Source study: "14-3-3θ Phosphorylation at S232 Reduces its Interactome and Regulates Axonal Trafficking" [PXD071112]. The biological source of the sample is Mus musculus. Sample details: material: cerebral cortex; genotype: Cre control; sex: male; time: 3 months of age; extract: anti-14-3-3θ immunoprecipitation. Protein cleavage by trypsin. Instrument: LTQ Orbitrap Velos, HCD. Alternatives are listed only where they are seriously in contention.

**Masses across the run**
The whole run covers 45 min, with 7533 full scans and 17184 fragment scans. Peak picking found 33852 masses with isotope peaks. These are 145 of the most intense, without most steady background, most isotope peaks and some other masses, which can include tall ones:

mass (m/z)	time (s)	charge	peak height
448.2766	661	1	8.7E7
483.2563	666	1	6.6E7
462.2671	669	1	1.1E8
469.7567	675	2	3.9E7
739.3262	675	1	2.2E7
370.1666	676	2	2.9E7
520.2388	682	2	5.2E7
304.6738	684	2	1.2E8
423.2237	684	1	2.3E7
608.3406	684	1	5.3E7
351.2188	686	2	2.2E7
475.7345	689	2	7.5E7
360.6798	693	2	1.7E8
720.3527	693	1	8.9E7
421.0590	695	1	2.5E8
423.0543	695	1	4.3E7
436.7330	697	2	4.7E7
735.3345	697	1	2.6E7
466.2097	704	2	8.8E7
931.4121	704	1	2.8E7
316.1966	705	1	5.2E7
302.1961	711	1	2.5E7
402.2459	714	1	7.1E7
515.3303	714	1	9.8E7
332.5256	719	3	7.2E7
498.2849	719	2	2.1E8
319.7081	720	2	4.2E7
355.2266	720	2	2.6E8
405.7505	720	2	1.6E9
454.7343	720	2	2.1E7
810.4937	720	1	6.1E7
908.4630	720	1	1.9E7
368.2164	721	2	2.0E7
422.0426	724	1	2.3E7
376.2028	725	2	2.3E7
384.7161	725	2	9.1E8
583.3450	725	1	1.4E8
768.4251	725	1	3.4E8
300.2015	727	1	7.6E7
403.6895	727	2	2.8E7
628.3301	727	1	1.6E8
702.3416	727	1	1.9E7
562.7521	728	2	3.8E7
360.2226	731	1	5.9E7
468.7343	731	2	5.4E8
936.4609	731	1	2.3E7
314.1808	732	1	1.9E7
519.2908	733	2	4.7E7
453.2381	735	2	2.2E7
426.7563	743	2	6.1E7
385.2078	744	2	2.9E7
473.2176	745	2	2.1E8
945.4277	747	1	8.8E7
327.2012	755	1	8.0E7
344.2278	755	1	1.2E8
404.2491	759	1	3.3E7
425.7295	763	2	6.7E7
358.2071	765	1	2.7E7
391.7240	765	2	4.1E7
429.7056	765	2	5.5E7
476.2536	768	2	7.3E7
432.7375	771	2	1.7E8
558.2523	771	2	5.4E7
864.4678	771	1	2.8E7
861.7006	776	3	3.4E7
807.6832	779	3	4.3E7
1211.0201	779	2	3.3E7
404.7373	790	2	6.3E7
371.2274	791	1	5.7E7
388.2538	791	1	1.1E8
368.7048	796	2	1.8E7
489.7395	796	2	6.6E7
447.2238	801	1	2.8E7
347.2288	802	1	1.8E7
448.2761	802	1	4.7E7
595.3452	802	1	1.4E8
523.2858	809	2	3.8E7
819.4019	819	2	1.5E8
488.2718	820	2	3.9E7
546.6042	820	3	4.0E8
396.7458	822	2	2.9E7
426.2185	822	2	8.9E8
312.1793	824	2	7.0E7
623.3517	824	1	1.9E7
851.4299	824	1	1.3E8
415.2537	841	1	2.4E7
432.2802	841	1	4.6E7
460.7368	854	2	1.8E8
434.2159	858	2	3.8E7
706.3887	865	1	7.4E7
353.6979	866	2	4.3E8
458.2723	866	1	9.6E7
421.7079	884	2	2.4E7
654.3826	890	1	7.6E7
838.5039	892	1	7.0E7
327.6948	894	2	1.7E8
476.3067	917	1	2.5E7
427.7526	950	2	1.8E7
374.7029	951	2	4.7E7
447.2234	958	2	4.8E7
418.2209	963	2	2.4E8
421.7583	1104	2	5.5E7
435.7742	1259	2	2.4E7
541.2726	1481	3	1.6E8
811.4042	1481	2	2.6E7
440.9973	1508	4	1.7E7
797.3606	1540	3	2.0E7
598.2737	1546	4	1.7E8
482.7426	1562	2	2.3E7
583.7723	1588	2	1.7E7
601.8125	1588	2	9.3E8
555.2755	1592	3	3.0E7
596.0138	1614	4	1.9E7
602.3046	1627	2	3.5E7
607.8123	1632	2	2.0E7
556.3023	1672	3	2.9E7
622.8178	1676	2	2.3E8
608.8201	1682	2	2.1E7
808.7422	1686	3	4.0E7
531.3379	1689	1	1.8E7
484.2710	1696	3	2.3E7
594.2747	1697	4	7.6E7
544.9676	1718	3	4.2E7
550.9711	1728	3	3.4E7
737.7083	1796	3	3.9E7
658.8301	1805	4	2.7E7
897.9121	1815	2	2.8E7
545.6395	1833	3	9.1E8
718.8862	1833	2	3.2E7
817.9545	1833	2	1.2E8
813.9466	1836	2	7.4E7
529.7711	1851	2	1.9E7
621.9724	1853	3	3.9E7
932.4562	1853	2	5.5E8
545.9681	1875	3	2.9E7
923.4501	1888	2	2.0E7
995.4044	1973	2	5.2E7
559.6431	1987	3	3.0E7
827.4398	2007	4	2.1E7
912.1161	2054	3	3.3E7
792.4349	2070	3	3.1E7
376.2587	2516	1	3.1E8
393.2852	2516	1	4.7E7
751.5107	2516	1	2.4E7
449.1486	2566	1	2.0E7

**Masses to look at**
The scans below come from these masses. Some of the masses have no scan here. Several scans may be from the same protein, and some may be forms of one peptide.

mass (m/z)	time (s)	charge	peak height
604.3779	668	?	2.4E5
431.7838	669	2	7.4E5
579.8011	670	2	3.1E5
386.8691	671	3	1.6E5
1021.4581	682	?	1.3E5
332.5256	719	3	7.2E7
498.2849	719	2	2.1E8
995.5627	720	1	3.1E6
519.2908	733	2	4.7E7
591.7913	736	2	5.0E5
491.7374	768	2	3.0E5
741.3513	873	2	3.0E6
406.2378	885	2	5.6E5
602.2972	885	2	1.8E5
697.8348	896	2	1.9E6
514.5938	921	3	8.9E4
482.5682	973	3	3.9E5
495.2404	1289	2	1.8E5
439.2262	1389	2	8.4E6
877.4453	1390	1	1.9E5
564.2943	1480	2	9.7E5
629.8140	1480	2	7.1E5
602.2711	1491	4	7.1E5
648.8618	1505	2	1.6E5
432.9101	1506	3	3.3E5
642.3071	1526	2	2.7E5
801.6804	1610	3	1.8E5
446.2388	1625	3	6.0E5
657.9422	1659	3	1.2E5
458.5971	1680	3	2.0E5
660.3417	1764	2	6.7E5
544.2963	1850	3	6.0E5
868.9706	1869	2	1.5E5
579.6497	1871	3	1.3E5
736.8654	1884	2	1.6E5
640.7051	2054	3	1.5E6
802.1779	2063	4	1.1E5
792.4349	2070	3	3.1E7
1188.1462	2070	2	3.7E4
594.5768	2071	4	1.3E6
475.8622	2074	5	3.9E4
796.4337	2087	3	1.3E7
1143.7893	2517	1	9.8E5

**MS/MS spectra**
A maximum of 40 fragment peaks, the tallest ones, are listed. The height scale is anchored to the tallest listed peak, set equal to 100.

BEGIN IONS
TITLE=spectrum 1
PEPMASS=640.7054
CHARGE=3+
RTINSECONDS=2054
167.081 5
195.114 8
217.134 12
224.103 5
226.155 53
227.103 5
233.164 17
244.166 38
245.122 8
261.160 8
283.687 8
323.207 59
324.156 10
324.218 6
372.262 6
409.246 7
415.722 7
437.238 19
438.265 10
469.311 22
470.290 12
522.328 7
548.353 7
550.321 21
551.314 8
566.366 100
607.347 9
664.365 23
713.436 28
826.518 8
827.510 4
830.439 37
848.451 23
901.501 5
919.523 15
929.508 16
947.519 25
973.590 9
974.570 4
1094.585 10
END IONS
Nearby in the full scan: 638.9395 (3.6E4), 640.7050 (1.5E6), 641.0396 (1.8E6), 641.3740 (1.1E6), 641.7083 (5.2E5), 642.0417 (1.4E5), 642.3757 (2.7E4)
Potential peptides:
* PPELLGGPSVFIFPPKPK [0.99]
Explained peaks: 195.114 is b2+ | 226.155 is y2-H2O+ | 227.103 is internal PE | 233.164 is internal FI-CO | 244.166 is y2+ | 261.160 is internal FI | 283.687 is y5++ | 323.207 is internal PPK | 324.156 is b3+ | 372.262 is y3+ | 409.246 is a4+ | 437.238 is b4+ | 469.311 is y4+ | 522.328 is a5+ | 550.321 is b5+ | 566.366 is y5+ | 607.347 is b6+ | 664.365 is b7+ | 713.436 is y6+ | 826.518 is y7+ | 830.439 is b9-H2O+ | 848.451 is b9+ | 919.523 is a10+ | 929.508 is b10-H2O+ | 947.519 is b10+ | 973.590 is y8+ | 1094.585 is b11+

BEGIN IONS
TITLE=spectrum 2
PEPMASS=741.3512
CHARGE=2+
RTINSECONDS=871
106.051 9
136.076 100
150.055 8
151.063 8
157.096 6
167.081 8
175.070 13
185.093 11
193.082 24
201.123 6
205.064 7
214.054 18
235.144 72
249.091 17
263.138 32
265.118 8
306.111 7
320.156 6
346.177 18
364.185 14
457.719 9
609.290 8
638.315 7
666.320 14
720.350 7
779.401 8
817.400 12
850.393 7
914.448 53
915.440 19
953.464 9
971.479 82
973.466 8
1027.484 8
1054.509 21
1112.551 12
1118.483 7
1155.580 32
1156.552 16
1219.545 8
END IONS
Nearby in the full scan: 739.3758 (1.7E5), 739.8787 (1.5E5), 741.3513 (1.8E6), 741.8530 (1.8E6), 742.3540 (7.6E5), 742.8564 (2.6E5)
Potential peptides:
* VYTM[+15.9949]GPPREELSS [0.99]
Explained peaks: 106.051 is y1+ | 136.076 is imm(Y) | 175.070 is y2-H2O+ | 193.082 is y2+ | 201.123 is internal LS | 205.064 is internal M[+15.9949]G | 235.144 is a2+ | 249.091 is internal TM[+15.9949] | 263.138 is b2+ | 265.118 is internal YT | 306.111 is internal TM[+15.9949]G | 346.177 is b3-H2O+ | 364.185 is b3+ | 720.350 is y6+ | 817.400 is y7+ | 914.448 is y8+ | 953.464 is y9-H2O+ | 971.479 is y9+ | 1054.509 is y10-CH4SO+ | 1219.545 is y11+

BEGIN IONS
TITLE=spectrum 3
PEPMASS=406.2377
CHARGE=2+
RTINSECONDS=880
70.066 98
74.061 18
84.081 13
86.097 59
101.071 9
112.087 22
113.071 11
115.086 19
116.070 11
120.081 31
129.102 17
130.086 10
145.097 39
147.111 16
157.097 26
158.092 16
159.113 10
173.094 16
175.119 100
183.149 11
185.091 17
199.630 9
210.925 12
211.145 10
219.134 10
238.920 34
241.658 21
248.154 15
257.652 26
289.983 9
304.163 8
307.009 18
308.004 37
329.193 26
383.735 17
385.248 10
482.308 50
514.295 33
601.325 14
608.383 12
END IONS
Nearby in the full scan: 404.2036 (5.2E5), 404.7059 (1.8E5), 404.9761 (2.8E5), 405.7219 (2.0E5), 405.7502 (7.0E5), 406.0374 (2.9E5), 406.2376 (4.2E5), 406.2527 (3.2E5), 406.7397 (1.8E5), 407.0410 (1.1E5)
Potential peptides:
* LPSPIER [0.90]
Protein: Immunoglobulin heavy constant gamma 2B (Ighg2b, P01867) (or a close relative)
Explained peaks: 70.066 is imm(P) | 86.097 is imm(L/I) | 112.087 is imm(R-NH3) | 158.092 is y1-NH3+ | 175.119 is y1+ | 183.149 is a2+ | 211.145 is b2+ | 257.652 is y4++ | 304.163 is y2+ | 514.295 is y4+ | 601.325 is y5+

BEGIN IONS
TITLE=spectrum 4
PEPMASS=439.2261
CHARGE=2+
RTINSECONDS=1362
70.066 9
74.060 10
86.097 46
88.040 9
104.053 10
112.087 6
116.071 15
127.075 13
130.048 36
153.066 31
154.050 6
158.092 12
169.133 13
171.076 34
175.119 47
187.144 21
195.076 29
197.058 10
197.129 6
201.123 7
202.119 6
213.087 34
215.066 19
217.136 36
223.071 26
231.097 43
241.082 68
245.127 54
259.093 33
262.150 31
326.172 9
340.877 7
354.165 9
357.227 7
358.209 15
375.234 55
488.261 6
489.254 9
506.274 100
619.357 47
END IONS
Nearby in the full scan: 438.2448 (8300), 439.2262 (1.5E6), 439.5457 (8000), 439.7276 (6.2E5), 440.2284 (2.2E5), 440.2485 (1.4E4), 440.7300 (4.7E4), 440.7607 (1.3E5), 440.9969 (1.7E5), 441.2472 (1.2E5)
Potential peptides:
* [+42.0106]-DTLMISR [0.85]
* something else [0.15]
Explained peaks: 74.060 is imm(T) | 86.097 is imm(L/I) | 88.040 is imm(D) | 104.053 is imm(M) | 112.087 is imm(R-NH3) | 130.048 is a1+ | 158.092 is y1-NH3+ | 175.119 is y1+ | 201.123 is internal IS | 231.097 is a2+ | 241.082 is b2-H2O+ | 245.127 is y2-NH3+ | 259.093 is b2+ | 262.150 is y2+ | 354.165 is b3-H2O+ | 357.227 is y3-H2O+ | 358.209 is y3-NH3+ | 375.234 is y3+ | 488.261 is y4-H2O+ | 506.274 is y4+ | 619.357 is y5+

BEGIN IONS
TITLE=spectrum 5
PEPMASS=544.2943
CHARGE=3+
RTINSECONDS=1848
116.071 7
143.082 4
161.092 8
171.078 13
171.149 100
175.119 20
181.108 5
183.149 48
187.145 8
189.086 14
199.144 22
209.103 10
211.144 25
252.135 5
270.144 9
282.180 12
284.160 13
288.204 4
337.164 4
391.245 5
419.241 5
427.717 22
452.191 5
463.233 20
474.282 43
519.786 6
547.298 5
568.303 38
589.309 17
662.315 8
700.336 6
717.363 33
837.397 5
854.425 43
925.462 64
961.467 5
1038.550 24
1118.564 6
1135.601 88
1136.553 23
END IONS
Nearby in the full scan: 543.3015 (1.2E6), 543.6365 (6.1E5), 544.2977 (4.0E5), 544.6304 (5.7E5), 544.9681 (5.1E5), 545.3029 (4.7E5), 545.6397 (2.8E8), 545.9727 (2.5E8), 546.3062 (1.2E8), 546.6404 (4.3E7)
Potential peptides: unidentified

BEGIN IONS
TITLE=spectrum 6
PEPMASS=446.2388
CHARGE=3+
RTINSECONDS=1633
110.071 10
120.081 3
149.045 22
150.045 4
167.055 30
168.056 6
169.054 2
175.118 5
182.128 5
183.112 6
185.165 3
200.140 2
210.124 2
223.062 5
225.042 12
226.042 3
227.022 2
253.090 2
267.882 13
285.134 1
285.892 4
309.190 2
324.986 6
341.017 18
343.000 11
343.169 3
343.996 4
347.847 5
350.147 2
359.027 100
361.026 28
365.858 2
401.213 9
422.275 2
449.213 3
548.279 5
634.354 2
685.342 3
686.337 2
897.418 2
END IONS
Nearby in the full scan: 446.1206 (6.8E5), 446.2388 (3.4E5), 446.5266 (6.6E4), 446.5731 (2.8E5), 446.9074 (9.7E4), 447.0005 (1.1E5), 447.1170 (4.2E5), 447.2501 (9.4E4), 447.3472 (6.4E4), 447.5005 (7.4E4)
Potential peptides:
* QVVLPDHFPER [0.99]
Protein: BTB/POZ domain-containing protein KCTD16 (Kctd16, Q5DTY9)
Explained peaks: 110.071 is imm(H) | 120.081 is imm(F) | 175.118 is y1+ | 200.140 is a2+ | 210.124 is b2-H2O+ | 309.190 is b3-H2O+ | 343.169 is y5++ | 401.213 is y3+ | 422.275 is b4-H2O+ | 449.213 is y7++ | 548.279 is y4+ | 634.354 is b6-H2O+ | 685.342 is y5+ | 897.418 is y7+

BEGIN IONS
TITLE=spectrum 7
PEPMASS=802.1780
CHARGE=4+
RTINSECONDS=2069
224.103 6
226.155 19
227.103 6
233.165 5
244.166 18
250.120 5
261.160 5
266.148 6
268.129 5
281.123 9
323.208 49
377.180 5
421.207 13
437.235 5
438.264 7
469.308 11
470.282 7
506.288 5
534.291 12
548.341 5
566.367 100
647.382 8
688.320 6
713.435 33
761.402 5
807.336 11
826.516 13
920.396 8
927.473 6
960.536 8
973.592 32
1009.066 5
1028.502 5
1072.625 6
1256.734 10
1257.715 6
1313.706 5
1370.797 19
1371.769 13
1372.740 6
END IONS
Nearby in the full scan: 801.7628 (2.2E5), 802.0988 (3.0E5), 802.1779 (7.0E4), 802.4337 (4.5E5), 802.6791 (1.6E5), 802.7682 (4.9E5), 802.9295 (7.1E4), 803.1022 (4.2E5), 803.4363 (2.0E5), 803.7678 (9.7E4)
Relative to scan 1, the neutral mass is about 1285.59 Da heavier. The peaks in common include scan 1's y2+, y4+, y5+, y6+, y7+ and y8+.
Potential peptides:
* VAPSTC[+57.0215]SKPTC[+57.0215]PPPELLGGPSVFIFPPKPK [0.90]
Explained peaks: 226.155 is y2-H2O+ | 227.103 is internal PE | 233.165 is internal FI-CO | 244.166 is y2+ | 261.160 is internal FI | 323.208 is internal PPK | 421.207 is internal PPPE | 437.235 is internal PPEL | 469.308 is y4+ | 534.291 is internal PPPEL | 566.367 is y5+ | 713.435 is y6+ | 826.516 is y7+ | 960.536 is y18++ | 973.592 is y8+ | 1009.066 is y19++ | 1256.734 is y11+ | 1370.797 is y13+

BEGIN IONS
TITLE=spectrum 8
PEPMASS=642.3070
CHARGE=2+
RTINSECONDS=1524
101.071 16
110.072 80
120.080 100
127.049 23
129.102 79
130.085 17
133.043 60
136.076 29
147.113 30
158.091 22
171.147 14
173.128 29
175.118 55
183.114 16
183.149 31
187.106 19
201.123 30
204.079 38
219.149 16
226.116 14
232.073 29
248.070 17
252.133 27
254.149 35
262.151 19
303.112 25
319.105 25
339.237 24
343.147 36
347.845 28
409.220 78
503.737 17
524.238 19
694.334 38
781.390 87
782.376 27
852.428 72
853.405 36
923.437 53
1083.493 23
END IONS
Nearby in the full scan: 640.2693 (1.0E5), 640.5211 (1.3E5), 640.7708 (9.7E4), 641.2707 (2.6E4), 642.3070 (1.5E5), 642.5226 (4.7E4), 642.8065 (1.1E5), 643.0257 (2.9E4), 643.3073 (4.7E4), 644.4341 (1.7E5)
Potential peptides:
* LSC[+57.0215]AASGIDFSR [0.99]
Protein: Immunoglobulin heavy variable 4-1 (Ighv4-1, A0A075B5R5)
Explained peaks: 120.080 is imm(F) | 133.043 is imm(C(cam)) | 158.091 is y1-NH3+ | 173.128 is a2+ | 175.118 is y1+ | 183.114 is b2-H2O+ | 201.123 is b2+ | 204.079 is internal C[+57.0215]A-CO | 232.073 is internal C[+57.0215]A | 248.070 is internal SC[+57.0215] | 262.151 is y2+ | 303.112 is internal C[+57.0215]AA | 319.105 is internal SC[+57.0215]A | 343.147 is b3-H2O+ | 409.220 is y3+ | 524.238 is y4+ | 781.390 is y7+ | 852.428 is y8+ | 1083.493 is y10+

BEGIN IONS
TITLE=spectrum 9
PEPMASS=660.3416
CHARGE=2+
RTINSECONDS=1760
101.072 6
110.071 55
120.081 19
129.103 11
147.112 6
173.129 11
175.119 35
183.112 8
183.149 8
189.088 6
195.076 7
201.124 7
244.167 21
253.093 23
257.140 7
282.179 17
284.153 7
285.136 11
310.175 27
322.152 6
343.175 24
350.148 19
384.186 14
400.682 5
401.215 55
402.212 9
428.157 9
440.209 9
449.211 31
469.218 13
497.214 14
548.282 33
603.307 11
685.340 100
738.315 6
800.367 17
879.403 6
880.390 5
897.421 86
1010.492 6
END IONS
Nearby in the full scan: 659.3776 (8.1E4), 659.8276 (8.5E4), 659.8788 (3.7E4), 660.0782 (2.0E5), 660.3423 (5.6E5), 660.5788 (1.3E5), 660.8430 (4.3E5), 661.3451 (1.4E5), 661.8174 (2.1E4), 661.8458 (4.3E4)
Against scan 6, this peptide measures about 17.03 Da lighter. The peaks in common include that scan's y1+, y3+, y4+, y5+, y5++, y7+ and y7++.
Potential peptides:
* [-17.0265]-QVVLPDHFPER [0.99]
Protein: BTB/POZ domain-containing protein KCTD16 (Kctd16, Q5DTY9)
Explained peaks: 101.072 is imm(Q) | 110.071 is imm(H) | 120.081 is imm(F) | 175.119 is y1+ | 183.112 is a2+ | 253.093 is internal DH | 257.140 is internal HF-CO | 282.179 is a3+ | 285.136 is internal HF | 310.175 is b3+ | 343.175 is y5++ | 350.148 is internal PDH | 384.186 is y3-NH3+ | 400.682 is y6++ | 401.215 is y3+ | 440.209 is y7-H2O++ | 449.211 is y7++ | 497.214 is internal PDHF | 548.282 is y4+ | 685.340 is y5+ | 800.367 is y6+ | 879.403 is y7-H2O+ | 880.390 is y7-NH3+ | 897.421 is y7+ | 1010.492 is y8+

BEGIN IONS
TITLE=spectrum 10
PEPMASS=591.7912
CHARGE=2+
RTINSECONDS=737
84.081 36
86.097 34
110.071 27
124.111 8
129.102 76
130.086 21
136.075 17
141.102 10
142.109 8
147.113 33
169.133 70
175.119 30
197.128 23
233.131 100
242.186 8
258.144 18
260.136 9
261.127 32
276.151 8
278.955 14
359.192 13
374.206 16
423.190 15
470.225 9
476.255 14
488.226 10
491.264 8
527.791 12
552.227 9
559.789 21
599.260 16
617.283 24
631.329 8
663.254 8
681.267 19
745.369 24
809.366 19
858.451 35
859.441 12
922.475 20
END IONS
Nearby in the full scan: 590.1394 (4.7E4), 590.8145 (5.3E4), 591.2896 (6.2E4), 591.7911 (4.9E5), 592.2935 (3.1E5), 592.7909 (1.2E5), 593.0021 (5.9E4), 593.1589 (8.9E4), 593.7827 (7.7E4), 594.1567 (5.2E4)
Potential peptides:
* M[+15.9949]ILKEEM[+15.9949]EK [0.99]
Protein: Dematin (Dmtn, Q9WV69)
Explained peaks: 84.081 is imm(K-NH3) | 86.097 is imm(L/I) | 129.102 is y1-H2O+ | 130.086 is y1-NH3+ | 147.113 is y1+ | 197.128 is b2-CH4SO+ | 233.131 is a2+ | 258.144 is y2-H2O+ | 261.127 is b2+ | 276.151 is y2+ | 359.192 is y3-CH4SO+ | 374.206 is b3+ | 423.190 is y3+ | 552.227 is y4+ | 559.789 is precursor-CH4SO++ | 663.254 is y5-H2O+ | 681.267 is y5+ | 745.369 is y6-CH4SO+ | 809.366 is y6+ | 858.451 is y7-CH4SO+

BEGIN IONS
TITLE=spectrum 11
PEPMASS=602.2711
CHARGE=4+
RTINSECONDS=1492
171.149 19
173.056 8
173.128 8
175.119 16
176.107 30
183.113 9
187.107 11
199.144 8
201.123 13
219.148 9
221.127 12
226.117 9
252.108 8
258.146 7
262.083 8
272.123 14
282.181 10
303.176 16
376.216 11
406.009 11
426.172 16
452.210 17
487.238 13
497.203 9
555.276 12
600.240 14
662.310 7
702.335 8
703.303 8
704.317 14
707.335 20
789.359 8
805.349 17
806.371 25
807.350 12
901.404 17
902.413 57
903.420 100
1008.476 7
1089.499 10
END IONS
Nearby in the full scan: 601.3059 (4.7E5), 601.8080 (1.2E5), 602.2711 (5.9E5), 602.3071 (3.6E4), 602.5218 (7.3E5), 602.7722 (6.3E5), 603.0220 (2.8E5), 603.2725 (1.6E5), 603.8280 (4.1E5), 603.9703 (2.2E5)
Potential peptides: no confident match

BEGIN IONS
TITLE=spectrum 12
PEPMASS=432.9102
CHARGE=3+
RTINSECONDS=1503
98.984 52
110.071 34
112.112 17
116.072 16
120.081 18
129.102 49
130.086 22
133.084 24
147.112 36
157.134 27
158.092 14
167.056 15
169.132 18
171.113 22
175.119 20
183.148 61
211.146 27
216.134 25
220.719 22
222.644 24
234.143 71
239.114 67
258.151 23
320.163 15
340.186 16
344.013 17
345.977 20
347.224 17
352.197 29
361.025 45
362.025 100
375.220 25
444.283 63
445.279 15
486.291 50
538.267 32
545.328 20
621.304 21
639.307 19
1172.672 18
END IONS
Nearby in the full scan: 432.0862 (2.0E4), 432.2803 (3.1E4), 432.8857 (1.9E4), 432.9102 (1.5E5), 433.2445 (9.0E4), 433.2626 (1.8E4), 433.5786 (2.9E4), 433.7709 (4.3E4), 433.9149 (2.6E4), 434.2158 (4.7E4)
Potential peptides:
* THLGETLTPLSK [0.99]
Protein: Neurosecretory protein VGF (Vgf, Q0VGU4)
Explained peaks: 110.071 is imm(H) | 129.102 is y1-H2O+ | 130.086 is y1-NH3+ | 147.112 is y1+ | 171.113 is internal LG | 216.134 is y2-H2O+ | 222.644 is y4++ | 234.143 is y2+ | 239.114 is b2+ | 320.163 is b6++ | 347.224 is y3+ | 352.197 is b3+ | 444.283 is y4+ | 538.267 is b5+ | 545.328 is y5+ | 621.304 is b6-H2O+ | 639.307 is b6+

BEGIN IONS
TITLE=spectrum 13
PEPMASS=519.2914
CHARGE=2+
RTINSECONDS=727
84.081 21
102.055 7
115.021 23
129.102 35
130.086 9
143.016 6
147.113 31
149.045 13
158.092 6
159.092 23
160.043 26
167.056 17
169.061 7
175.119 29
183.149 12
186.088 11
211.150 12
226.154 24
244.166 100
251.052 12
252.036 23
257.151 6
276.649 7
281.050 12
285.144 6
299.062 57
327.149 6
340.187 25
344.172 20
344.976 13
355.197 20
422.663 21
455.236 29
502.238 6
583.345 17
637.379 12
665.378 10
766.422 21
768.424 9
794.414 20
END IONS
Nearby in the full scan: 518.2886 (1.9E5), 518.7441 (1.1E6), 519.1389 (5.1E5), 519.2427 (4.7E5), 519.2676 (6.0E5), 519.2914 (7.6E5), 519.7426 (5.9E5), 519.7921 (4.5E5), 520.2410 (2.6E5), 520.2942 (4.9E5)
Potential peptides:
* [+42.0106]-ARGQPLEPK [0.80]
* something else [0.20]
Explained peaks: 84.081 is imm(K-NH3) | 102.055 is imm(E) | 129.102 is y1-H2O+ | 130.086 is y1-NH3+ | 147.113 is y1+ | 226.154 is y2-H2O+ | 244.166 is y2+ | 276.649 is b5++ | 340.187 is internal PLE | 355.197 is y3-H2O+ | 455.236 is b4+ | 583.345 is y5+ | 637.379 is a6+ | 665.378 is b6+ | 766.422 is a7+ | 768.424 is y7+ | 794.414 is b7+

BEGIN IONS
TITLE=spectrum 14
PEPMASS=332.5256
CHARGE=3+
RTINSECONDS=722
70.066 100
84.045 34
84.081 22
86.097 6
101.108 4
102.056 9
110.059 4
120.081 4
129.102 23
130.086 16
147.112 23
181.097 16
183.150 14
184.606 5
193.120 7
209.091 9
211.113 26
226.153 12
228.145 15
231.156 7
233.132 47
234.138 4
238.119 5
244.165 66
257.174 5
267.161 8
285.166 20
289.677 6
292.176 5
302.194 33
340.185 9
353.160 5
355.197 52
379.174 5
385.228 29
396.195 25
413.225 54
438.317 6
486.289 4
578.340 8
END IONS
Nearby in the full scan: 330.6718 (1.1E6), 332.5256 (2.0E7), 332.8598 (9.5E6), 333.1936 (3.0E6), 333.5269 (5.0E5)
Potential peptides:
* ARGQPLEPK [0.99]
Explained peaks: 70.066 is imm(P) | 84.045 is imm(E-H2O) | 84.081 is imm(K-NH3) | 86.097 is imm(L/I) | 101.108 is imm(K) | 102.056 is imm(E) | 129.102 is y1-H2O+ | 130.086 is y1-NH3+ | 147.112 is y1+ | 226.153 is y2-H2O+ | 228.145 is b2+ | 244.165 is y2+ | 257.174 is a3+ | 285.166 is b3+ | 292.176 is y5++ | 340.185 is internal PLE | 355.197 is y3-H2O+ | 385.228 is a4+ | 396.195 is b4-NH3+ | 413.225 is b4+ | 486.289 is y4+

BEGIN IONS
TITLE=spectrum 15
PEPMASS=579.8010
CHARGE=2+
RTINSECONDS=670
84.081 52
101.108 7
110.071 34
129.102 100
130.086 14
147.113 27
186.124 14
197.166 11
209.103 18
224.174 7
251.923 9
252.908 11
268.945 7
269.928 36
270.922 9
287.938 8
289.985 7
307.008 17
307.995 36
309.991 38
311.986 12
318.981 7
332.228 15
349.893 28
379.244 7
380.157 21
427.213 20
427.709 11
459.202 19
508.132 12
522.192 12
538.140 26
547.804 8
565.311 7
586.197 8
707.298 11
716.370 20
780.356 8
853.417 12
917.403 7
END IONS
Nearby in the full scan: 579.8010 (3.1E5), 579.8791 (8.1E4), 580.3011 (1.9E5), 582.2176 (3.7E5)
Potential peptides:
* KIHADM[+15.9949]DGKK [0.99]
Protein: PH and SEC7 domain-containing protein 3 (Psd3, Q2PFD7)
Explained peaks: 84.081 is imm(K-NH3) | 101.108 is a1+ | 110.071 is imm(H) | 129.102 is y1-H2O+ | 130.086 is y1-NH3+ | 147.113 is y1+ | 224.174 is b2-H2O+ | 332.228 is y3+ | 379.244 is b3+ | 547.804 is precursor-CH4SO++ | 565.311 is b5+ | 780.356 is y7+ | 853.417 is y8-CH4SO+ | 917.403 is y8+

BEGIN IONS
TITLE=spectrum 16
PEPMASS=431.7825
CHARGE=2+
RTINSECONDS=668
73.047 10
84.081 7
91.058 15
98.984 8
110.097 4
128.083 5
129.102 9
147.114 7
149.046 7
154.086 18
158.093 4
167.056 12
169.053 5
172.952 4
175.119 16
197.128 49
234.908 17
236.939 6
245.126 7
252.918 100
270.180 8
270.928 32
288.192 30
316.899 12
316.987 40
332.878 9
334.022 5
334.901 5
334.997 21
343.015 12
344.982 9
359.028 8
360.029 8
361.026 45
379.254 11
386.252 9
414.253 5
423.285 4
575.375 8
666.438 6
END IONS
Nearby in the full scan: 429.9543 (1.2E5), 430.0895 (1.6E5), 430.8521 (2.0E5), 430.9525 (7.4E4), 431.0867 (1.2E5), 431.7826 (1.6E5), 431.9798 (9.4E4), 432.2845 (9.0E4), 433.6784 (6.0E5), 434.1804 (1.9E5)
Potential peptides: unassigned

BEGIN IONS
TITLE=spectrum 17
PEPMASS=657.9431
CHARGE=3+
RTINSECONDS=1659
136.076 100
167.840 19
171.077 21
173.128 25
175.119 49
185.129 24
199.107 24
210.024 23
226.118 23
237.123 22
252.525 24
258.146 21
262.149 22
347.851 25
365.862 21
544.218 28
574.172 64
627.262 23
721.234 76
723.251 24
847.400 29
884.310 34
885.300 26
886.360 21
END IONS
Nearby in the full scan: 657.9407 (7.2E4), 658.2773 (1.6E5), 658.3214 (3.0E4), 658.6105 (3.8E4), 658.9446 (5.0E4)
Potential peptides: unidentified

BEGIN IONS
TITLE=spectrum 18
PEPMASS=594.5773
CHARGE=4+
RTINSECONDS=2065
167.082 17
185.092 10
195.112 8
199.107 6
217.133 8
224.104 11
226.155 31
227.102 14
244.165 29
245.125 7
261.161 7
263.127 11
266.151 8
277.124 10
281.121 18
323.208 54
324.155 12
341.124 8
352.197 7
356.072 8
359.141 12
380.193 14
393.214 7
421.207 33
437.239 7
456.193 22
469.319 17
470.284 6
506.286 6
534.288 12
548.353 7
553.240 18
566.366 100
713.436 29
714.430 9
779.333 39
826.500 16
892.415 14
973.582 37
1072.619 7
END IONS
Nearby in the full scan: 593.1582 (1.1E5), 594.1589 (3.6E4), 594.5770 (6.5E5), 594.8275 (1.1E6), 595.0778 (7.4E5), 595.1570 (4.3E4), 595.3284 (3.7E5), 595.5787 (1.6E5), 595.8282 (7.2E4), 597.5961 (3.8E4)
Against scan 1, this peptide measures about 455.19 Da heavier. Shared peaks include that scan's y2+, y4+, y5+, y6+ and y8+. Moved by the same mass: scan 1's b3+ to 779.333 (b7+ here), b4+ to 892.415 (b8+ here).
Potential peptides:
* PTC[+57.0215]PPPELLGGPSVFIFPPKPK [0.99]
Explained peaks: 167.082 is internal PS-H2O | 185.092 is internal PS | 195.112 is internal PP | 199.107 is b2+ | 226.155 is y2-H2O+ | 227.102 is internal PE | 244.165 is y2+ | 261.161 is internal FI | 323.208 is internal PPK | 324.155 is internal PPE | 341.124 is b3-H2O+ | 359.141 is b3+ | 421.207 is internal PPPE | 437.239 is internal PPEL | 456.193 is b4+ | 469.319 is y4+ | 534.288 is internal PPPEL | 553.240 is b5+ | 566.366 is y5+ | 713.436 is y6+ | 779.333 is b7+ | 892.415 is b8+ | 973.582 is y8+

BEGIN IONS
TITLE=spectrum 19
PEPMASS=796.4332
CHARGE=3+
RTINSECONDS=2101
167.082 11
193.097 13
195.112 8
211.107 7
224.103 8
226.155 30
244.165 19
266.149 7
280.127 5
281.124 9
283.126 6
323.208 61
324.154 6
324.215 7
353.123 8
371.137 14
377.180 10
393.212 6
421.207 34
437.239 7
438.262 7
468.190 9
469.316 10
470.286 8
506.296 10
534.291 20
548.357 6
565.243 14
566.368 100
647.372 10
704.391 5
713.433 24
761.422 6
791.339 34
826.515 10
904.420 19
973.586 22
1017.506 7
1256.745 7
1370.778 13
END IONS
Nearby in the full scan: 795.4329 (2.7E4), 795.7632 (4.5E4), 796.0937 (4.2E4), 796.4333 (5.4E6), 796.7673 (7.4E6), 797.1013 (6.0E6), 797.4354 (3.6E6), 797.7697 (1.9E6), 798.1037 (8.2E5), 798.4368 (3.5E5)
Potential peptides: unknown

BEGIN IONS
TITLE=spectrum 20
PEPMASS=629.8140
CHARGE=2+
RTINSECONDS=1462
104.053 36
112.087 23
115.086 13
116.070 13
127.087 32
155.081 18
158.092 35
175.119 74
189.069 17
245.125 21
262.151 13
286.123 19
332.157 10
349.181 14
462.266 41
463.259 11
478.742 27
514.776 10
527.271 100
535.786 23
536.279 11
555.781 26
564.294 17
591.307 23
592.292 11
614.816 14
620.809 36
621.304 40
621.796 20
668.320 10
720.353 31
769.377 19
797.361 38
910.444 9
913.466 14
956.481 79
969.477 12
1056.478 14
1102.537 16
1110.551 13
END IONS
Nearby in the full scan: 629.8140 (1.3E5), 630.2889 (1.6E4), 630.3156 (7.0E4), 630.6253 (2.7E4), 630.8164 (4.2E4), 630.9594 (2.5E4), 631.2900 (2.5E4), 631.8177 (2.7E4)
Potential peptides:
* MGPPREELSSR [0.99]
Explained peaks: 104.053 is imm(M) | 112.087 is imm(R-NH3) | 127.087 is internal GP-CO | 155.081 is internal GP | 158.092 is y1-NH3+ | 175.119 is y1+ | 189.069 is b2+ | 245.125 is y2-NH3+ | 262.151 is y2+ | 286.123 is b3+ | 332.157 is y3-NH3+ | 349.181 is y3+ | 462.266 is y4+ | 478.742 is y8-NH3++ | 527.271 is y9-NH3++ | 535.786 is y9++ | 555.781 is y10-NH3++ | 564.294 is y10++ | 591.307 is y5+ | 620.809 is precursor-H2O++ | 621.304 is precursor-NH3++ | 668.320 is b6+ | 720.353 is y6+ | 797.361 is b7+ | 910.444 is b8+ | 956.481 is y8-NH3+ | 1110.551 is y10-NH3+

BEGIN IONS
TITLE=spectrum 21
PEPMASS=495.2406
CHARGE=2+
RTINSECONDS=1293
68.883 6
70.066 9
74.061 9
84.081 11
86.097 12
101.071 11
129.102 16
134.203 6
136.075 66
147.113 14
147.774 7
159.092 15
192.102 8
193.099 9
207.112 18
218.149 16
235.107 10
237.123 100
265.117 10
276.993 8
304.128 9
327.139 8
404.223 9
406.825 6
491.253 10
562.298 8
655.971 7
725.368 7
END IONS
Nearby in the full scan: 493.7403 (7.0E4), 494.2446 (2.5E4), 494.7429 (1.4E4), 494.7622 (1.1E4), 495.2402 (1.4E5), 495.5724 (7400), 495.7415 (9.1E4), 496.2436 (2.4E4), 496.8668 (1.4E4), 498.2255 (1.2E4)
Potential peptides:
* TYYASWAK [0.99]
Explained peaks: 74.061 is a1+ | 84.081 is imm(K-NH3) | 129.102 is y1-H2O+ | 136.075 is imm(Y) | 147.113 is y1+ | 159.092 is imm(W) | 207.112 is internal YA-CO | 218.149 is y2+ | 235.107 is internal YA | 237.123 is a2+ | 265.117 is b2+ | 404.223 is y3+ | 562.298 is y5+ | 725.368 is y6+

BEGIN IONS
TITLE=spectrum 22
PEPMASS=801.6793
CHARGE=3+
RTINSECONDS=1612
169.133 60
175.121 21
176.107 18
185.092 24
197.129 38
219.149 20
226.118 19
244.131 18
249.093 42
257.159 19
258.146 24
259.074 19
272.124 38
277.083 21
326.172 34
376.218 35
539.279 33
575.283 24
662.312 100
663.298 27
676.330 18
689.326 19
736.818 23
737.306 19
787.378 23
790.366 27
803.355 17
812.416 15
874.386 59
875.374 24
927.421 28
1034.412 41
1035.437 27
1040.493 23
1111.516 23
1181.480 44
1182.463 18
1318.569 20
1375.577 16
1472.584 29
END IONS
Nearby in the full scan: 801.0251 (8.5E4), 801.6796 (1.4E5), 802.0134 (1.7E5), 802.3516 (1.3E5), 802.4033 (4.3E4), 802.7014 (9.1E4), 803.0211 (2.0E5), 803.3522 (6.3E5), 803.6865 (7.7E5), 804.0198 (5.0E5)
Potential peptides:
* M[+15.9949]EPVELDTPGHFC[+57.0215]PDSPESSR [0.99]
Protein: Ankyrin repeat domain 34A (Ankrd34a, B2RW11)
Explained peaks: 175.121 is y1+ | 249.093 is a2+ | 259.074 is b2-H2O+ | 277.083 is b2+ | 326.172 is internal EPV | 575.283 is y5+ | 662.312 is y6+ | 736.818 is y13++ | 874.386 is y8+ | 1034.412 is y9+ | 1181.480 is y10+ | 1318.569 is y11+ | 1375.577 is y12+

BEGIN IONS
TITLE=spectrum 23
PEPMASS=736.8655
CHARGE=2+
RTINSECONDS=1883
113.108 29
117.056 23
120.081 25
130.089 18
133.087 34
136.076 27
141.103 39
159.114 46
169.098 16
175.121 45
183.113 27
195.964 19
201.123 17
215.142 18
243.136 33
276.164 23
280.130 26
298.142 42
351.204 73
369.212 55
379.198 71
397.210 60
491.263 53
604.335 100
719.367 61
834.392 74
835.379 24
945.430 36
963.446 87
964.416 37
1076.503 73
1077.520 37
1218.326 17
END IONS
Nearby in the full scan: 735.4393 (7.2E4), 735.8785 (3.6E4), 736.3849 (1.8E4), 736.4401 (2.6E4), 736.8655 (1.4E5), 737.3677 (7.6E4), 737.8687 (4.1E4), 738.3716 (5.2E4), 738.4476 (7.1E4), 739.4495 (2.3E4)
Potential peptides:
* [-17.0265]-QVSVLEDDLSQTR [0.99]
Protein: Nuclear distribution protein nudE-like 1 (Ndel1, Q9ERR1)
Explained peaks: 175.121 is y1+ | 183.113 is a2+ | 201.123 is internal LS | 243.136 is internal LE | 276.164 is y2+ | 280.130 is b3-H2O+ | 298.142 is b3+ | 369.212 is a4+ | 379.198 is b4-H2O+ | 397.210 is b4+ | 491.263 is y4+ | 604.335 is y5+ | 719.367 is y6+ | 834.392 is y7+ | 945.430 is y8-H2O+ | 963.446 is y8+ | 1076.503 is y9+

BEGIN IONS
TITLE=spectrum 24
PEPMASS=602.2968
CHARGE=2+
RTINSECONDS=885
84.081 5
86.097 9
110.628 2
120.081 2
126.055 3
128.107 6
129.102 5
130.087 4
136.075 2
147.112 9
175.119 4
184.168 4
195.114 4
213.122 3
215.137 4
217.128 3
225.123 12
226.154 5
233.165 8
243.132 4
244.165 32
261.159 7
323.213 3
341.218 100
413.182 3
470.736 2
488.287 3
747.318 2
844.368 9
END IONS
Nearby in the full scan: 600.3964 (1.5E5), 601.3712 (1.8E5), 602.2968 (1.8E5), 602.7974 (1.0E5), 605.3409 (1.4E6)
Potential peptides: unidentified

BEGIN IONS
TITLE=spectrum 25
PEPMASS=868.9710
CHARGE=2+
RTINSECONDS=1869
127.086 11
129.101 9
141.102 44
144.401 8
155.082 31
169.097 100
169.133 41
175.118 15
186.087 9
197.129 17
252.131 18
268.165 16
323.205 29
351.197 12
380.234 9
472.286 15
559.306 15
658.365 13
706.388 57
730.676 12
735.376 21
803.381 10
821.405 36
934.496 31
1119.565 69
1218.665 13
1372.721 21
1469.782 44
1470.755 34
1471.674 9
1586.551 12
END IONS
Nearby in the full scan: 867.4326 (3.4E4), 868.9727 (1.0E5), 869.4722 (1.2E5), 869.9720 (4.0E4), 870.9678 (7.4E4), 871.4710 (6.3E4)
Potential peptides:
* PAVPGPVGQLDFSPVTR [0.99]
Protein: Ankyrin-2 (Ank2, Q8C8R3)
Explained peaks: 127.086 is internal PG-CO | 141.102 is a2+ | 155.082 is internal PG | 169.097 is b2+ | 169.133 is internal VP-CO | 175.118 is y1+ | 186.087 is internal GQ | 197.129 is internal VP | 252.131 is internal PGP | 268.165 is b3+ | 472.286 is y4+ | 706.388 is y6+ | 821.405 is y7+ | 934.496 is y8+ | 1119.565 is y10+ | 1372.721 is y13+ | 1469.782 is y14+

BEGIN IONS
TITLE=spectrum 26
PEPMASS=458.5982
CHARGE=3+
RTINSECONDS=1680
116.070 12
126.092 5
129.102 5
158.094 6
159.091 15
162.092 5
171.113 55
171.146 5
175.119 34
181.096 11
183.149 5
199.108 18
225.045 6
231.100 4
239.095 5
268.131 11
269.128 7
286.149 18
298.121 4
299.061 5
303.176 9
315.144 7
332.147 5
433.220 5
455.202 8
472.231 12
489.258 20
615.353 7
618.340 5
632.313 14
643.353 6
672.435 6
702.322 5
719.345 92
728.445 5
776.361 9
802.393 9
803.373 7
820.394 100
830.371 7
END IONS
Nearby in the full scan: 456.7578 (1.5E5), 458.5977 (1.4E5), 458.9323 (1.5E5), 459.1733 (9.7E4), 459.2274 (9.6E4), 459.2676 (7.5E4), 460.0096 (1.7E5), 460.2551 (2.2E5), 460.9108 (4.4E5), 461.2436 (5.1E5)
Potential peptides:
* [+42.0106]-FSRPLLPATTTK [0.35]
* something else [0.65]
Protein: PH and SEC7 domain-containing protein 3 (Psd3, Q2PFD7), if the peptide is right
Explained peaks: 116.070 is y2-NH3++ | 129.102 is y1-H2O+ | 162.092 is a1+ | 433.220 is b3+ | 618.340 is y6+ | 643.353 is b5+

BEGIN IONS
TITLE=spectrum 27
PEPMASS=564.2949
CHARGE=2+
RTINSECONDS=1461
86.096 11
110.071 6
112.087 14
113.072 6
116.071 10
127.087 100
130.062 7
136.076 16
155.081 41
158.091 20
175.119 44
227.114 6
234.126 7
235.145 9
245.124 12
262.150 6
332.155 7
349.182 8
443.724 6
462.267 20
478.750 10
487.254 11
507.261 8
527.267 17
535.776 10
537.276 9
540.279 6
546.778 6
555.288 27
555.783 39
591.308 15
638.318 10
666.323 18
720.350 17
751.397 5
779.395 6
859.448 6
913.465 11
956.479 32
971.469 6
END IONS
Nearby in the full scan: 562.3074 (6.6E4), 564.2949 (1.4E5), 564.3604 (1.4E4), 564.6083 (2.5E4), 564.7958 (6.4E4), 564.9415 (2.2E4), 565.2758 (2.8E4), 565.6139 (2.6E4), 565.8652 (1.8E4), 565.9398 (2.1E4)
Relative to scan 20, the neutral mass is about 131.04 Da lighter. The two peak together, so the shorter may have broken off the longer in the ion source. The peaks in common include scan 20's y1+, y2+, y3+, y4+, y5+, y6+ and y9++. Shifted by that mass: scan 20's b3+ to 155.081 (b2+ here), b6+ to 537.276 (b5+ here), b7+ to 666.323 (b6+ here), b8+ to 779.395 (b7+ here).
Potential peptides:
* GPPREELSSR [0.99]
Explained peaks: 86.096 is imm(L/I) | 112.087 is imm(R-NH3) | 127.087 is a2+ | 155.081 is b2+ | 158.091 is y1-NH3+ | 175.119 is y1+ | 234.126 is b3-H2O+ | 245.124 is y2-NH3+ | 262.150 is y2+ | 332.155 is y3-NH3+ | 349.182 is y3+ | 462.267 is y4+ | 478.750 is y8-NH3++ | 487.254 is y8++ | 527.267 is y9-NH3++ | 535.776 is y9++ | 537.276 is b5+ | 555.288 is precursor-H2O++ | 555.783 is precursor-NH3++ | 591.308 is y5+ | 666.323 is b6+ | 720.350 is y6+ | 779.395 is b7+ | 956.479 is y8-NH3+

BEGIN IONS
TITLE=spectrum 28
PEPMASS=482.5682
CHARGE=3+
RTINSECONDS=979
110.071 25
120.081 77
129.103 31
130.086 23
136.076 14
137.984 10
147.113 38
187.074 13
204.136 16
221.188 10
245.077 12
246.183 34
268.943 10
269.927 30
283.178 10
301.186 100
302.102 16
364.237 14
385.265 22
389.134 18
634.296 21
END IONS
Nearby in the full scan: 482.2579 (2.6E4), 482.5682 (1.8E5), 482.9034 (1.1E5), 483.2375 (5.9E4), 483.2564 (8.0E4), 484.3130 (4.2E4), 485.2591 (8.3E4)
Potential peptides:
* KGPPLDGTM[+15.9949]C[+57.0215]APGK at M+1 [0.40]
* something else [0.60]
Protein: A disintegrin and metalloproteinase with thrombospondin motifs 2 (Adamts2, Q8C9W3), if the peptide is right
Explained peaks: 129.103 is y1-H2O+ | 130.086 is y1-NH3+ | 147.113 is y1+ | 204.136 is y2+ | 283.178 is b3+ | 301.186 is y3+

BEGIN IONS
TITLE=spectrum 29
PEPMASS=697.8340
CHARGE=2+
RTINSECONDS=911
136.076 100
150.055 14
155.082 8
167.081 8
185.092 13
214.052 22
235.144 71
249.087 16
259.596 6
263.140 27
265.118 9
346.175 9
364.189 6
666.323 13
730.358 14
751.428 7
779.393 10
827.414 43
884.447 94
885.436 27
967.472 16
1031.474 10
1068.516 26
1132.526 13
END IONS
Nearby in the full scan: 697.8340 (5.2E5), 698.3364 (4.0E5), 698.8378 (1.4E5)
Relative to scan 2, the neutral mass is about 87.03 Da lighter. The peaks in common include that scan's b2+ and b3+. Shifted by that mass: scan 2's y8+ to 827.414 (y7+ here), y9+ to 884.447 (y8+ here), y11+ to 1132.526 (y10+ here).
Potential peptides:
* VYTM[+15.9949]GPPREELS [0.80]
* something else [0.20]
Explained peaks: 136.076 is imm(Y) | 155.082 is internal GP | 235.144 is a2+ | 263.140 is b2+ | 265.118 is internal YT | 346.175 is b3-H2O+ | 364.189 is b3+ | 827.414 is y7+ | 884.447 is y8+ | 1031.474 is y9+ | 1132.526 is y10+

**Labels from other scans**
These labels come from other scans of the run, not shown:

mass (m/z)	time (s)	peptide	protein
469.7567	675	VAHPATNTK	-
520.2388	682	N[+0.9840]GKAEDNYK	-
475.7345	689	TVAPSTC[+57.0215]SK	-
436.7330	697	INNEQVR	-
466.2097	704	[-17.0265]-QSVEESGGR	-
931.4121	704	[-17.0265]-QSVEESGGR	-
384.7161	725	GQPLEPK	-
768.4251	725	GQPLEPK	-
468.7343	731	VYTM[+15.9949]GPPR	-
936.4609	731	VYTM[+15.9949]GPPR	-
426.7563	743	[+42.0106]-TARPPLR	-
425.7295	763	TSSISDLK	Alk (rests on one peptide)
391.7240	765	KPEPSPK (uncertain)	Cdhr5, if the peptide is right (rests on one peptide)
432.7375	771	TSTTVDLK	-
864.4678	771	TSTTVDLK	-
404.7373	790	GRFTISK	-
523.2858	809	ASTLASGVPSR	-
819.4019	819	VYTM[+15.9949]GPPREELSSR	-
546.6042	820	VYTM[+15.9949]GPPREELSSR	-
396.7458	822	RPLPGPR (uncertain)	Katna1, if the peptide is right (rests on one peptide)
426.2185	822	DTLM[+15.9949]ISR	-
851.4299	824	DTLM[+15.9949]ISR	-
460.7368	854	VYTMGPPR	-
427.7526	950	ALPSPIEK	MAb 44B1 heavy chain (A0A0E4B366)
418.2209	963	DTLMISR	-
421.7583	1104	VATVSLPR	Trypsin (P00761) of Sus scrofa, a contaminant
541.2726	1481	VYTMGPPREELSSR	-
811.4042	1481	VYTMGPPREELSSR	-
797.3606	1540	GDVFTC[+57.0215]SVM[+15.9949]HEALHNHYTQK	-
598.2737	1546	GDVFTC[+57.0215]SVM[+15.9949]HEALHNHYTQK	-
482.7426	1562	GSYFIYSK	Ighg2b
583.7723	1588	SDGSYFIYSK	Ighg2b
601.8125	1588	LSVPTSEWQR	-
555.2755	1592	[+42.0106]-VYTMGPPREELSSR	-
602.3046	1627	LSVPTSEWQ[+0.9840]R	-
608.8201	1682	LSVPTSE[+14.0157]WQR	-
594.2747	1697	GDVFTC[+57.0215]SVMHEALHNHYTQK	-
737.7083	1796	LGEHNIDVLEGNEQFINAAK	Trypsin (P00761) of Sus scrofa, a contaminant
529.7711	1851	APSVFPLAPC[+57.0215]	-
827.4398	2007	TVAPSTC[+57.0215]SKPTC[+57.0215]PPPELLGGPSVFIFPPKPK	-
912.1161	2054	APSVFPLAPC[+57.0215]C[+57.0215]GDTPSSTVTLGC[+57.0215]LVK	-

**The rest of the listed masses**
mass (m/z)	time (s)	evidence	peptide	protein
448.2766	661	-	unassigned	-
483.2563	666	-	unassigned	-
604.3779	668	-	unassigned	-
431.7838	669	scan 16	unassigned	-
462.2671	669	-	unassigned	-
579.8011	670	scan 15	KIHADM[+15.9949]DGKK	Psd3
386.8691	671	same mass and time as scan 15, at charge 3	KIHADM[+15.9949]DGKK	Psd3
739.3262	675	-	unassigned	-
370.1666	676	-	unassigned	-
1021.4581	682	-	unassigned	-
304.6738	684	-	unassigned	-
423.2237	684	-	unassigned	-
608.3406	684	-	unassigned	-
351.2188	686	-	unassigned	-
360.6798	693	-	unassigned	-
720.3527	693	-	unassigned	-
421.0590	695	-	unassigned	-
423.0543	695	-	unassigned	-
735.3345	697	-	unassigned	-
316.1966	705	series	probably a PEG-type polymer or detergent, one of a series with steps of C2H4O	-
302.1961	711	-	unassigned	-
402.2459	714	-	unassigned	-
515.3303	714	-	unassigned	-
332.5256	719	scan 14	ARGQPLEPK	-
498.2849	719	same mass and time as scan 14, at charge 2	ARGQPLEPK	-
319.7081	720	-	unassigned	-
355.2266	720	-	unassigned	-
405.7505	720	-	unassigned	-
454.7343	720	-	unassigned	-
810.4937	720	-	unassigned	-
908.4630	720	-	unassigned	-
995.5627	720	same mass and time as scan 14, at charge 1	ARGQPLEPK	-
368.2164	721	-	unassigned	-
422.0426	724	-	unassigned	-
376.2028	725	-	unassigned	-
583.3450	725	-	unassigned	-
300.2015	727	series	probably a PEG-type polymer or detergent, one of a series with steps of C2H4O	-
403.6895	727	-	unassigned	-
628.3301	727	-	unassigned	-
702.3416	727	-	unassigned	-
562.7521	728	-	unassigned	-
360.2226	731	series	probably a PEG-type polymer or detergent, one of a series with steps of C2H4O	-
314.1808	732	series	probably a PEG-type polymer or detergent, one of a series with steps of C2H4O	-
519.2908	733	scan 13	[+42.0106]-ARGQPLEPK (uncertain)	-
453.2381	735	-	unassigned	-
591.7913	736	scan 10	M[+15.9949]ILKEEM[+15.9949]EK	Dmtn
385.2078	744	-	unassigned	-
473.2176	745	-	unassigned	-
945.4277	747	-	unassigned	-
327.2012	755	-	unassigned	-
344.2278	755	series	probably a PEG-type polymer or detergent, one of a series with steps of C2H4O	-
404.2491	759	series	probably a PEG-type polymer or detergent, one of a series with steps of C2H4O	-
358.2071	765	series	probably a PEG-type polymer or detergent, one of a series with steps of C2H4O	-
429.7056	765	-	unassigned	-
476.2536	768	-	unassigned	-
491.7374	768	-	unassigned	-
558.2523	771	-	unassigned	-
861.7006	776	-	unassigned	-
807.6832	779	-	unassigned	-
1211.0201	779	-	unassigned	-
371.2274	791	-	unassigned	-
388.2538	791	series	probably a PEG-type polymer or detergent, one of a series with steps of C2H4O	-
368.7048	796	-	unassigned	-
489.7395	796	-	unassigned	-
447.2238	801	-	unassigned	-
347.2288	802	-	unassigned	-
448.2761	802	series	probably a PEG-type polymer or detergent, one of a series with steps of C2H4O	-
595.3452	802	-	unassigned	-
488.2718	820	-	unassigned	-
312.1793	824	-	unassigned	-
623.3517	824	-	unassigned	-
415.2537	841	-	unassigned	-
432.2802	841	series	probably a PEG-type polymer or detergent, one of a series with steps of C2H4O	-
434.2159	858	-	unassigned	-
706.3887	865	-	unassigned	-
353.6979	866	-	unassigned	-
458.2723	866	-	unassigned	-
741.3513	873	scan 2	VYTM[+15.9949]GPPREELSS	-
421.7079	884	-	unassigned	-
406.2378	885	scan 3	LPSPIER	Ighg2b (or a close relative)
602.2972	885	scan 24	unassigned	-
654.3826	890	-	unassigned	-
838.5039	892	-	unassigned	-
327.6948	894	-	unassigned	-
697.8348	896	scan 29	VYTM[+15.9949]GPPREELS (uncertain)	-
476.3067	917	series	probably a PEG-type polymer or detergent, one of a series with steps of C2H4O	-
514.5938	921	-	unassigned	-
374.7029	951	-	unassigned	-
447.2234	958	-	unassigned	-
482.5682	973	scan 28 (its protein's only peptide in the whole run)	KGPPLDGTM[+15.9949]C[+57.0215]APGK at M+1 (only a guess)	Adamts2, if the peptide is right (rests on one peptide)
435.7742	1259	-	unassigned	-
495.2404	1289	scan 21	TYYASWAK	-
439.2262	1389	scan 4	[+42.0106]-DTLMISR	-
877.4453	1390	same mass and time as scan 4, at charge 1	[+42.0106]-DTLMISR	-
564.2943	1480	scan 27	GPPREELSSR	-
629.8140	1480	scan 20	MGPPREELSSR	-
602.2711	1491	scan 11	unassigned	-
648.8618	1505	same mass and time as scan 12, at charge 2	THLGETLTPLSK	Vgf
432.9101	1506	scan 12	THLGETLTPLSK	Vgf
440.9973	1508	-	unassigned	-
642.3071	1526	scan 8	LSC[+57.0215]AASGIDFSR	Ighv4-1
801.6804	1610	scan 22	M[+15.9949]EPVELDTPGHFC[+57.0215]PDSPESSR	Ankrd34a
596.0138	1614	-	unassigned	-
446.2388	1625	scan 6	QVVLPDHFPER	Kctd16
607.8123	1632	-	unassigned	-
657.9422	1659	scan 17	unassigned	-
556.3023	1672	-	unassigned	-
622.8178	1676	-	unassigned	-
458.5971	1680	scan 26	[+42.0106]-FSRPLLPATTTK (only a guess)	Psd3, if the peptide is right
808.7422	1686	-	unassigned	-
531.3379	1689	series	probably a PEG-type polymer or detergent, one of a series with steps of C2H4O	-
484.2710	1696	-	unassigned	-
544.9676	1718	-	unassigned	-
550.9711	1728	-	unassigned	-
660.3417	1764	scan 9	[-17.0265]-QVVLPDHFPER	Kctd16
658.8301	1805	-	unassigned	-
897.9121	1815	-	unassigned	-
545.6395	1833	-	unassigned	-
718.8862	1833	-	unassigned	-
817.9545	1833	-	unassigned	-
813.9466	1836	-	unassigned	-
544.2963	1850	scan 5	unassigned	-
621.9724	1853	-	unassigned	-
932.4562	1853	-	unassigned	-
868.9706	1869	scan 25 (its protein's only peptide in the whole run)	PAVPGPVGQLDFSPVTR	Ank2 (rests on one peptide)
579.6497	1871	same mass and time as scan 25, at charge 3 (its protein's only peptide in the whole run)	PAVPGPVGQLDFSPVTR	Ank2 (rests on one peptide)
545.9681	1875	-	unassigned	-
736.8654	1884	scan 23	[-17.0265]-QVSVLEDDLSQTR	Ndel1
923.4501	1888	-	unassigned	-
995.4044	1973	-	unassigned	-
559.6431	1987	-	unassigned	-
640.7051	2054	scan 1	PPELLGGPSVFIFPPKPK	-
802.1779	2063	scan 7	VAPSTC[+57.0215]SKPTC[+57.0215]PPPELLGGPSVFIFPPKPK	-
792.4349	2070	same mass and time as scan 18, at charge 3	PTC[+57.0215]PPPELLGGPSVFIFPPKPK	-
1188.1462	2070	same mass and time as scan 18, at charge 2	PTC[+57.0215]PPPELLGGPSVFIFPPKPK	-
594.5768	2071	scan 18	PTC[+57.0215]PPPELLGGPSVFIFPPKPK	-
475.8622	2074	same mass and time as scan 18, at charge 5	PTC[+57.0215]PPPELLGGPSVFIFPPKPK	-
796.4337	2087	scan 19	unassigned	-
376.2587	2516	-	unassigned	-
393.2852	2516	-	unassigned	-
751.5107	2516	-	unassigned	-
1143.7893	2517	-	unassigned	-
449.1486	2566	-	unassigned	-